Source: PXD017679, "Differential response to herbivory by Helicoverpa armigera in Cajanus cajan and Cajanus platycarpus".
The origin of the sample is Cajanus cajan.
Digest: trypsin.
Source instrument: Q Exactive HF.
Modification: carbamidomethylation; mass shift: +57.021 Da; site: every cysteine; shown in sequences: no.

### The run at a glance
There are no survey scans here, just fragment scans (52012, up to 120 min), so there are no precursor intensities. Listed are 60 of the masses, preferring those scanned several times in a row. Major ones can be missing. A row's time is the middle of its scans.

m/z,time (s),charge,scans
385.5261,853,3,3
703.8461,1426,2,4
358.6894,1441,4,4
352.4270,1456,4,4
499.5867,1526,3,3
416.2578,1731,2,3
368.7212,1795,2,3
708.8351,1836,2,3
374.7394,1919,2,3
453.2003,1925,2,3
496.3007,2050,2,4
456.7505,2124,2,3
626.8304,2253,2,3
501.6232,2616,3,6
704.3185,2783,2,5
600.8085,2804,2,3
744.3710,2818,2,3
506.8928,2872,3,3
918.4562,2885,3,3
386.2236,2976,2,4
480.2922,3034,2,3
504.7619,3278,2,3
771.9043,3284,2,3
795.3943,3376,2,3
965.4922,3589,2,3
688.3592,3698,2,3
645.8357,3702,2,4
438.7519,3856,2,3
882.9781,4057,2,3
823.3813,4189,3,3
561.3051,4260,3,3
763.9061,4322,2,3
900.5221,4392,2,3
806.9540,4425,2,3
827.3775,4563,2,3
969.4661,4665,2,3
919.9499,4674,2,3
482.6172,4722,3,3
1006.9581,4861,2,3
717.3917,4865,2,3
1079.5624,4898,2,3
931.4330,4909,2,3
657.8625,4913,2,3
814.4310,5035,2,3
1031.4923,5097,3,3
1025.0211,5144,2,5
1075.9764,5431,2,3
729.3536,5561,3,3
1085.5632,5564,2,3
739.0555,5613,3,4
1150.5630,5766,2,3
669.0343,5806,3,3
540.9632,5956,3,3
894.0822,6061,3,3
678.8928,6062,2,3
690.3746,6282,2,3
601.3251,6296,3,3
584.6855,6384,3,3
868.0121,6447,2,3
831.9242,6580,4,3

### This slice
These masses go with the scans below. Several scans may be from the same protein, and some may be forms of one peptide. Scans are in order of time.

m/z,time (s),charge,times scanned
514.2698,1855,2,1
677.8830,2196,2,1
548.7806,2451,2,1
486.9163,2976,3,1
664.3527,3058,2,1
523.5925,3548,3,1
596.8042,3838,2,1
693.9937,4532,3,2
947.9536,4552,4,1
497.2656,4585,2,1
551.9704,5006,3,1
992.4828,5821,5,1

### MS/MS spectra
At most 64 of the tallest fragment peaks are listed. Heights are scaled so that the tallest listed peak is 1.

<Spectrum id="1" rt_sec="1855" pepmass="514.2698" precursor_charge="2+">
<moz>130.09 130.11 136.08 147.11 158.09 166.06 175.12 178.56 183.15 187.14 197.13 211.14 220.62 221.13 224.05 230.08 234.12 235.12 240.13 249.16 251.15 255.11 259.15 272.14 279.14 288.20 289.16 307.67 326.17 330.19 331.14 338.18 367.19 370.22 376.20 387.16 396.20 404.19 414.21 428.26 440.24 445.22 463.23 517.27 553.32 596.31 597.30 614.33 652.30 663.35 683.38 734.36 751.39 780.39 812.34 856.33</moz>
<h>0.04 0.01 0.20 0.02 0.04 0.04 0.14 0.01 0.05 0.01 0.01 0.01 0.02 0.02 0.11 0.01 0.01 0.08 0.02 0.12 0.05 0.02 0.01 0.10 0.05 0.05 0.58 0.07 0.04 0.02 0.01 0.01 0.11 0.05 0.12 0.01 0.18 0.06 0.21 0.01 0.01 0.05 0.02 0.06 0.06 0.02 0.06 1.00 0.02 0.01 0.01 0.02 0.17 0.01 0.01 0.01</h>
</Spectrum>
Proposed peptides:
- YIHPIDNR (confidence 99%)
From: isoleucine--tRNA ligase (KK1_004387, A0A151STI8)
Ions assigned:
imm Y: 136.08
y1-NH3: 158.09
y1: 175.12
internal PI-CO: 183.15
internal PI: 211.14
internal DN: 230.08
internal HP: 235.12
a2: 249.16
internal IH: 251.15
b2-H2O: 259.15
y2-NH3: 272.14
y2: 289.16
y5^2: 307.67
internal PID: 326.17
y6-H2O^2: 367.19
y6^2: 376.20
y3-NH3: 387.16
b3-H2O: 396.20
y3: 404.19
b3: 414.21
internal HPID: 463.23
y4: 517.27
y5-H2O: 596.31
y5-NH3: 597.30
y5: 614.33
y6-NH3: 734.36
y6: 751.39

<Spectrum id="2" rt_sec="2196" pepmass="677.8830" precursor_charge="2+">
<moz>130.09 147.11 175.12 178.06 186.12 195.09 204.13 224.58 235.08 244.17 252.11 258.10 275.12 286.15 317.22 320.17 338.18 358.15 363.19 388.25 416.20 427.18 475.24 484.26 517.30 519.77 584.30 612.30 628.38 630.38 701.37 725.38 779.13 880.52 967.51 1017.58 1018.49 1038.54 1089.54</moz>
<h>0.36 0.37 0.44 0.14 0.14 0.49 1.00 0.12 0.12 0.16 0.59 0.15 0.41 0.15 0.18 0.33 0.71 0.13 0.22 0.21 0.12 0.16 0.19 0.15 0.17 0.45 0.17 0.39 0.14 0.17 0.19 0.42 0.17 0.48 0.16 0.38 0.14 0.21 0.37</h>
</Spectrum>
Proposed peptides:
- SLHHHILEALGK (confidence 99%)
From: EF-hand domain-containing protein (KK1_021701, A0A151TLZ1)
Ions assigned:
y1-NH3: 130.09
y1: 147.11
y2-H2O: 186.12
y2: 204.13
internal HH: 275.12
y3: 317.22
b3-H2O: 320.17
b3: 338.18
b6^2: 363.19
y4: 388.25
b4: 475.24
b8^2: 484.26
y5: 517.30
b9^2: 519.77
a5: 584.30
b5: 612.30
y6: 630.38
b6: 725.38
y8: 880.52
b8: 967.51
y9: 1017.58
b9: 1038.54

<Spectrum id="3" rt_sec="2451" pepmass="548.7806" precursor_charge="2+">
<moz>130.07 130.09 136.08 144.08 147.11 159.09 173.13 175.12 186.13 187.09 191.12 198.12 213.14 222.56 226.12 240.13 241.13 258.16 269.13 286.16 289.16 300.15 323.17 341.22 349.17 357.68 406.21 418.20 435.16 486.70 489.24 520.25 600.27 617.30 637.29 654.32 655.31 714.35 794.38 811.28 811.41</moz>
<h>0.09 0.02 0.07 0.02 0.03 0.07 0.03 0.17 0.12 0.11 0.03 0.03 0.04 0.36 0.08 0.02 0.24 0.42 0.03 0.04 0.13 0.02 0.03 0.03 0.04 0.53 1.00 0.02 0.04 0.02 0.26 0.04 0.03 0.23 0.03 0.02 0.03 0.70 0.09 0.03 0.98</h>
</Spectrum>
Proposed peptides:
- WVPPQAENR (confidence 99%)
From: isoleucine--tRNA ligase (KK1_004387, A0A151STI8)
Ions assigned:
imm W: 159.09
y1: 175.12
internal PQ-CO: 198.12
internal PQ: 226.12
a2: 258.16
b2: 286.16
y2: 289.16
y5-H2O^2: 300.15
internal PPQ: 323.17
y6-NH3^2: 349.17
y6^2: 357.68
y7^2: 406.21
y3: 418.20
y4: 489.24
y5-NH3: 600.27
y5: 617.30
internal PPQAEN: 637.29
y6: 714.35
y7-NH3: 794.38
y7: 811.41

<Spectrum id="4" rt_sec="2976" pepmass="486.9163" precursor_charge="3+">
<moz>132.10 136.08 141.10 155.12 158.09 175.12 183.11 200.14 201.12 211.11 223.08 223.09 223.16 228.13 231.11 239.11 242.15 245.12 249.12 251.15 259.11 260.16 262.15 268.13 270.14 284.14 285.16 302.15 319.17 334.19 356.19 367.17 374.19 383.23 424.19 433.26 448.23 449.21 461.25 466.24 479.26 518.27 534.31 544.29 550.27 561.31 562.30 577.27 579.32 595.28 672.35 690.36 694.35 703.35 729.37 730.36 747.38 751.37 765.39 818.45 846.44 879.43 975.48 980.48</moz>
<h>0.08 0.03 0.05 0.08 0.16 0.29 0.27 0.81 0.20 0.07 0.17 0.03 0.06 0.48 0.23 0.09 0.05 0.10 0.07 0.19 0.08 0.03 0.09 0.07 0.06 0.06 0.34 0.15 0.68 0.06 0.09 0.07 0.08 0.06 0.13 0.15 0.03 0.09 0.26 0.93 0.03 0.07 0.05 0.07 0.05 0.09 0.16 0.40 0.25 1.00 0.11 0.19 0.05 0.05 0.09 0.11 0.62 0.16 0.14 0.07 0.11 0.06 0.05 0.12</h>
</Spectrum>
Proposed peptides:
- EVLHTQGVEFGSR (confidence 99%)
From: Trans-cinnamate 4-monooxygenase (KK1_005596, A0A151U118)
Ions assigned:
y1-NH3: 158.09
y1: 175.12
a2: 201.12
b2-H2O: 211.11
internal LH-CO: 223.16
internal HT: 239.11
y2-NH3: 245.12
internal LH: 251.15
y2: 262.15
internal QGV: 285.16
y3-NH3: 302.15
y3: 319.17
internal HTQ: 367.17
b7-H2O^2: 374.19
internal HTQG: 424.19
y4-H2O: 448.23
y4-NH3: 449.21
b4-H2O: 461.25
y4: 466.24
b4: 479.26
y10-H2O^2: 550.27
b5-H2O: 562.30
y5-H2O: 577.27
y5: 595.28
b6-H2O: 690.36
y6: 694.35
b7-H2O: 747.38
y7: 751.37
b7: 765.39
b8-H2O: 846.44
y8: 879.43
b9-H2O: 975.48
y9: 980.48

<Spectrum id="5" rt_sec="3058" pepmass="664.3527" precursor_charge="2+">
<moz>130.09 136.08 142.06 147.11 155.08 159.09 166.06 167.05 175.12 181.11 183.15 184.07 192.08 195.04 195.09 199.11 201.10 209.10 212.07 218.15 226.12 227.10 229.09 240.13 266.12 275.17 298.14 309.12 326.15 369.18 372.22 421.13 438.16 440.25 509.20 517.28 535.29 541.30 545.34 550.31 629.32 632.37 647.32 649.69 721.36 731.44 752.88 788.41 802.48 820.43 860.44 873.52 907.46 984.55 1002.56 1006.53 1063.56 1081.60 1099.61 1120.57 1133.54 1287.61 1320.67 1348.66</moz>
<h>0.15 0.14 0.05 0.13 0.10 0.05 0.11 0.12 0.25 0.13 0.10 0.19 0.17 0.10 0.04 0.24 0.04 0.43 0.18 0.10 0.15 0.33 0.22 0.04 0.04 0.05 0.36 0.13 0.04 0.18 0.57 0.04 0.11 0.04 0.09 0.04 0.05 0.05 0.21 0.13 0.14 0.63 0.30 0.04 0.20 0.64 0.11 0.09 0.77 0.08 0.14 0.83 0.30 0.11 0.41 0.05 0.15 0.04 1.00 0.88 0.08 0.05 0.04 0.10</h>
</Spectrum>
Proposed peptides:
- NNPEAAVSGTVIR (confidence 99%)
From: Trans-cinnamate 4-monooxygenase (KK1_005596, A0A151U118)
Ions assigned:
y1: 175.12
internal PE-CO: 199.11
a2: 201.10
b2-NH3: 212.07
internal PE: 227.10
b2: 229.09
internal PEA: 298.14
b3-NH3: 309.12
b3: 326.15
internal PEAA: 369.18
b4-NH3: 438.16
b5-NH3: 509.20
y11-H2O^2: 541.30
y5: 545.34
y11^2: 550.31
y6: 632.37
y7: 731.44
y8: 802.48
y9: 873.52
y10-H2O: 984.55
y10: 1002.56
y11-H2O: 1081.60
y11: 1099.61
Another precursor seems to contribute: AHGGVSVFGGVGER/2 at m/z 664.84, with b2 209.10, b3 266.12, y5 517.28, y7 721.36, y8 820.43, y9 907.46, y10 1006.53, y11 1063.56, y12 1120.57

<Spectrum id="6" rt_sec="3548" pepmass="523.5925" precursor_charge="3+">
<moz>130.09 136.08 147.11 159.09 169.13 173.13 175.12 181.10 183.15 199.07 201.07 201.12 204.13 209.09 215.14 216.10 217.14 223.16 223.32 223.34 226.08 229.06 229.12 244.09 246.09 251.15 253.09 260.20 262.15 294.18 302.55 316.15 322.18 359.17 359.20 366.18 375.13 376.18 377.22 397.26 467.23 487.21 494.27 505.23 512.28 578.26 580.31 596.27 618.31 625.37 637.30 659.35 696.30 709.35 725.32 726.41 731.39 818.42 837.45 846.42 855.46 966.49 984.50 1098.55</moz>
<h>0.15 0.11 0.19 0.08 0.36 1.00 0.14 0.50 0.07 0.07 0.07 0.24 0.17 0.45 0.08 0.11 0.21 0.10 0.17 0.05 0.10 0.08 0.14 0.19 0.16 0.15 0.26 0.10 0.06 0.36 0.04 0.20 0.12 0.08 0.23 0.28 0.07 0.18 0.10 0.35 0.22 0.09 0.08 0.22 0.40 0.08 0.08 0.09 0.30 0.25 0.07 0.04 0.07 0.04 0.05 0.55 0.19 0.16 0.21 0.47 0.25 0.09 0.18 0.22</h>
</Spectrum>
Proposed peptides:
- EPLMNEETIDHIK (confidence 99%)
From: isoleucine--tRNA ligase (KK1_004387, A0A151STI8)
Ions assigned:
y1-NH3: 130.09
y1: 147.11
b2-H2O: 209.09
y2: 260.20
b3-H2O: 322.18
internal LMN: 359.17
internal IDH: 366.18
internal MNE: 375.13
y3: 397.26
internal TIDH: 467.23
y4-H2O: 494.27
y4: 512.28
y5: 625.37
b6-H2O: 696.30
y6: 726.41
y7-H2O: 837.45
y7: 855.46
y8-H2O: 966.49
y8: 984.50
y9: 1098.55
Another precursor seems to contribute: SIDILEGDGK/2 at m/z 523.77, with b2 201.12, y2 204.13, b3 316.15, y4 376.18, y5 505.23, y6 618.31, y7 731.39, y8 846.42

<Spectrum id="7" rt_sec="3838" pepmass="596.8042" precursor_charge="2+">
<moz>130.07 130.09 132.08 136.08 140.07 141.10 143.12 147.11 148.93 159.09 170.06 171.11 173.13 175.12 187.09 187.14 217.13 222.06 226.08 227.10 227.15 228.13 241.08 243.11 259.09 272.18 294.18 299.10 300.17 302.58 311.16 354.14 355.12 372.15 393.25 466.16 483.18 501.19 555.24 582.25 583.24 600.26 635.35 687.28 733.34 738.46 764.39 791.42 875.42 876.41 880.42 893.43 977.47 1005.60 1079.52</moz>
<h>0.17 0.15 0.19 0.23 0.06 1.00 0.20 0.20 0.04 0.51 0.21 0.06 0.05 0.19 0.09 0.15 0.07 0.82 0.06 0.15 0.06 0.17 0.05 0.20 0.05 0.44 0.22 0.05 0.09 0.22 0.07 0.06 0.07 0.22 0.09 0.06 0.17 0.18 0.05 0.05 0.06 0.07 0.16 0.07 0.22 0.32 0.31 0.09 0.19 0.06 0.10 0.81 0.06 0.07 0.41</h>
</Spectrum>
Proposed peptides:
- IWEENQVFK (confidence 99%)
From: isoleucine--tRNA ligase (KK1_004387, A0A151STI8)
Ions assigned:
y1-NH3: 130.09
y1: 147.11
imm W: 159.09
a2: 272.18
y2: 294.18
b2: 300.17
internal ENQ-H2O: 354.14
internal ENQ: 372.15
y3: 393.25
internal EENQ: 501.19
y5: 635.35
y6: 764.39
y7-H2O: 875.42
y7-NH3: 876.41
y7: 893.43
y8: 1079.52

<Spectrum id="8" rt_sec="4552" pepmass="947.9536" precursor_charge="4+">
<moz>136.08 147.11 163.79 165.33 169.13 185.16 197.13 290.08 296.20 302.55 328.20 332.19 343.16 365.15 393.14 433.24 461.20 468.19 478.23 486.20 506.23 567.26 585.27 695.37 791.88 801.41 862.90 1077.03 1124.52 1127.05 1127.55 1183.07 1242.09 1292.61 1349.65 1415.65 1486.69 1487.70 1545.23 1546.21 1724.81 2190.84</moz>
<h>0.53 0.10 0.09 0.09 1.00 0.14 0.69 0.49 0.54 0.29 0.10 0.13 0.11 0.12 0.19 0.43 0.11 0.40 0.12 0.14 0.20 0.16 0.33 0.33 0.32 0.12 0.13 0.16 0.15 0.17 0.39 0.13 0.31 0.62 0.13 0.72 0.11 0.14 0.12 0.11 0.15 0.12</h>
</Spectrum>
Proposed peptides:
- ECPVVIGGDYITTETGTGLVHTAPGHGQEDYVTGQK selected as M+2 (confidence 90%)
From: isoleucine--tRNA ligase (KK1_004387, A0A151STI8)
Ions assigned:
imm Y: 136.08
y1: 147.11
internal PV-CO: 169.13
internal PV: 197.13
b2: 290.08
internal PVV: 296.20
y3: 332.19
internal IGGD: 343.16
internal GGDY: 393.14
y4: 433.24
b4-H2O: 468.19
b4: 486.20
b5-H2O: 567.26
b5: 585.27
y6: 695.37
y16^2: 862.90
y10: 1124.52
y22^2: 1127.05
y22^2 13C: 1127.55
y24^2: 1242.09
y25^2: 1292.61
y13: 1415.65
y14: 1486.69
y14 13C: 1487.70
y30^2: 1545.23
y16: 1724.81

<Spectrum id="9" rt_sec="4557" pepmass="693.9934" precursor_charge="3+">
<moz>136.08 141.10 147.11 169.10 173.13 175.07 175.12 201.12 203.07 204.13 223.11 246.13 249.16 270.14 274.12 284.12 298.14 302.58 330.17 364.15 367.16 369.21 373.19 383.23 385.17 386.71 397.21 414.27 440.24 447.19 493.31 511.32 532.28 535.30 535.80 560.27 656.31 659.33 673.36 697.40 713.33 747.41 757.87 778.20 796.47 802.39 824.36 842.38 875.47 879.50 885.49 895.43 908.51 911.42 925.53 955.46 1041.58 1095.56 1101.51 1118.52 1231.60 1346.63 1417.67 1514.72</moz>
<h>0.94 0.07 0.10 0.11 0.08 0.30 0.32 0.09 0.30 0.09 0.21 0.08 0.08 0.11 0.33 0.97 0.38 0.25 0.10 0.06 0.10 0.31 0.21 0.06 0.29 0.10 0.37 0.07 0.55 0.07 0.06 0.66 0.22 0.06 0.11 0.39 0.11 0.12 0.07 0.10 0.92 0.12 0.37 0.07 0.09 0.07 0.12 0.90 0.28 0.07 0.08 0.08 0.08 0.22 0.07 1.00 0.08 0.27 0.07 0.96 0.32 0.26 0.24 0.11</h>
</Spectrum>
Proposed peptides:
- DSLSYPADLYLEGTDQHR (confidence 99%)
From: isoleucine--tRNA ligase (KK1_004387, A0A151STI8)
Ions assigned:
imm Y: 136.08
internal PA-CO: 141.10
internal PA: 169.10
internal SL-CO: 173.13
a2: 175.07
y1: 175.12
internal SL: 201.12
b2: 203.07
internal PAD: 284.12
b3-H2O: 298.14
b4-H2O: 385.17
internal PADL: 397.21
y3: 440.24
internal YPAD: 447.19
internal PADLY: 560.27
y5: 656.31
internal PADLYL: 673.36
y6: 713.33
y13^2: 757.87
y7-H2O: 824.36
y7: 842.38
y8: 955.46
y9: 1118.52
y10: 1231.60
y11: 1346.63
y12: 1417.67
y13: 1514.72
Another precursor seems to contribute: HLDHGVLLVGYGAGAYAPIR/3 at m/z 693.71, with b6 659.33, y7 747.41, y9 875.47, b8 885.49, b10 1041.58, y11 1095.56

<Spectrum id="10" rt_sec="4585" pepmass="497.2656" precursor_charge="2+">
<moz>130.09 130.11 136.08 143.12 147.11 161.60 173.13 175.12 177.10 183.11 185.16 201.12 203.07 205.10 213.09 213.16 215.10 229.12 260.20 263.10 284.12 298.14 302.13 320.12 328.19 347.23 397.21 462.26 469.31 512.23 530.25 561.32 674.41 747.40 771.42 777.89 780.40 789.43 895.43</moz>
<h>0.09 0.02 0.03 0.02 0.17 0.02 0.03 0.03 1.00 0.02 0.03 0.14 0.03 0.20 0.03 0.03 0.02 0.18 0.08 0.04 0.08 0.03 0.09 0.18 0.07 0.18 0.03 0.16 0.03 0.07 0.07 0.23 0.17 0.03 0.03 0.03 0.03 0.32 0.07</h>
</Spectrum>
Proposed peptides:
- GFDLVDSIK (confidence 60%)
- GFDVIDSIK (confidence 40%)
From: Peroxidase (KK1_024066, A0A151TKY4), if the peptide is right
Ions assigned, assuming the first:
y1-NH3: 130.09
y1: 147.11
internal SI-CO: 173.13
a2: 177.10
internal SI-H2O: 183.11
internal LV-CO: 185.16
internal SI: 201.12
internal DS: 203.07
b2: 205.10
internal LV: 213.16
internal VD: 215.10
internal DL: 229.12
y2: 260.20
internal FD: 263.10
internal VDS-H2O: 284.12
internal VDS: 302.13
b3: 320.12
internal DLV: 328.19
y3: 347.23
y4: 462.26
y5: 561.32
y6: 674.41
y7-H2O: 771.42
y7: 789.43

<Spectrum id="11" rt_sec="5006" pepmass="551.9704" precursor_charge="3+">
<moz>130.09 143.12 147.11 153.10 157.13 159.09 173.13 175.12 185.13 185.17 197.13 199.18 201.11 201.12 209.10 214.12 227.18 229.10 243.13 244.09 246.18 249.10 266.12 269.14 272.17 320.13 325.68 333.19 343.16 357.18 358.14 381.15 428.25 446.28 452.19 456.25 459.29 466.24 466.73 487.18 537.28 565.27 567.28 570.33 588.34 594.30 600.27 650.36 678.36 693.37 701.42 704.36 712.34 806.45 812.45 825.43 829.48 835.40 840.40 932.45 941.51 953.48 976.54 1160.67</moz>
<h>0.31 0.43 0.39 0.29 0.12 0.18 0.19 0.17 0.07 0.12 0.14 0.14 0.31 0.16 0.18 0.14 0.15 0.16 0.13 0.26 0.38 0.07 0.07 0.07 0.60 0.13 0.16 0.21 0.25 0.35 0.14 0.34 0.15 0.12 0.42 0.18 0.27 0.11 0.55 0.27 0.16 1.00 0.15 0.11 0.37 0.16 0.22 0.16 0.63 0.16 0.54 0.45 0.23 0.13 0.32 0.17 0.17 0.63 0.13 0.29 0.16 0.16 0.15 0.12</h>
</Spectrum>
Proposed peptides:
- IDQHALFQLENVVK (confidence 99%)
From: isoleucine--tRNA ligase (KK1_004387, A0A151STI8)
Ions assigned:
y1-NH3: 130.09
y1: 147.11
y3^2: 173.13
a2: 201.12
y2: 246.18
internal ENV: 343.16
b3: 357.18
internal DQH: 381.15
internal DQHA: 452.19
internal LENV: 456.25
y4: 459.29
a5: 537.28
b5: 565.27
y5-H2O: 570.33
y5: 588.34
a6: 650.36
b6: 678.36
y6: 701.42
y7-NH3: 812.45
b7: 825.43
y7: 829.48
b8: 953.48
y8: 976.54
y10: 1160.67

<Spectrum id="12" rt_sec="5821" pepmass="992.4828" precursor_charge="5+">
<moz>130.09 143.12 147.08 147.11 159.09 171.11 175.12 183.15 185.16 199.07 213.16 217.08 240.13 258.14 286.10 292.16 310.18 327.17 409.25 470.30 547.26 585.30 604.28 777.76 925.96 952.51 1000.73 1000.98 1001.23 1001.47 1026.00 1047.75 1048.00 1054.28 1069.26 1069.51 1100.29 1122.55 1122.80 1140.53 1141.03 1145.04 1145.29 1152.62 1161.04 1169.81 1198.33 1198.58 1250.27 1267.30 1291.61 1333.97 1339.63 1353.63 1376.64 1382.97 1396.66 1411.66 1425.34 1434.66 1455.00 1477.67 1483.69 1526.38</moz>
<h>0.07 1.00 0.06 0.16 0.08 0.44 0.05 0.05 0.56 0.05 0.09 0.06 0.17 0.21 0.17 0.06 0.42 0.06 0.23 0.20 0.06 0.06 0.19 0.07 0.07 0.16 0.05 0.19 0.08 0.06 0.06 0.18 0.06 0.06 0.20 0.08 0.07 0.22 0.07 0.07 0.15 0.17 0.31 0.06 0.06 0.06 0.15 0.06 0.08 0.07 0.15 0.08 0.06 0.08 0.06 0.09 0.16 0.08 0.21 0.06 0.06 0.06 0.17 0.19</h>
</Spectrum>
Proposed peptides: unidentified

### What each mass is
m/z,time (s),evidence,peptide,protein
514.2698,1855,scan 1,YIHPIDNR,isoleucine--tRNA ligase (A0A151STI8)
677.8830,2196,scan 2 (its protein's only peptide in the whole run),SLHHHILEALGK,EF-hand domain-containing protein (A0A151TLZ1) (rests on one peptide)
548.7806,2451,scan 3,WVPPQAENR,isoleucine--tRNA ligase (A0A151STI8)
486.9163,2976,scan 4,EVLHTQGVEFGSR,Trans-cinnamate 4-monooxygenase (A0A151U118)
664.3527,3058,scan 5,NNPEAAVSGTVIR,Trans-cinnamate 4-monooxygenase (A0A151U118)
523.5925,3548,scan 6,EPLMNEETIDHIK,isoleucine--tRNA ligase (A0A151STI8)
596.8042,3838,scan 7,IWEENQVFK,isoleucine--tRNA ligase (A0A151STI8)
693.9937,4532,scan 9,DSLSYPADLYLEGTDQHR,isoleucine--tRNA ligase (A0A151STI8)
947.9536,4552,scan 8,ECPVVIGGDYITTETGTGLVHTAPGHGQEDYVTGQK selected as M+2,isoleucine--tRNA ligase (A0A151STI8)
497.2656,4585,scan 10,GFDLVDSIK (uncertain),"Peroxidase (A0A151TKY4), if the peptide is right"
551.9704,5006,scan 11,IDQHALFQLENVVK,isoleucine--tRNA ligase (A0A151STI8)
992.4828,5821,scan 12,unknown,-

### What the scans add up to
- Scans 1, 3, 6, 7, 8, 9 and 11: 7 peptides of isoleucine--tRNA ligase (KK1_004387, A0A151STI8). These scans cover residues 131-139, 470-513, 606-614, 647-659, 715-732 and 857-870 of its 1134 residues.
- Scans 4 and 5: 2 peptides of Trans-cinnamate 4-monooxygenase (KK1_005596, A0A151U118). These scans cover residues 89-101 and 163-175 of its 505 residues.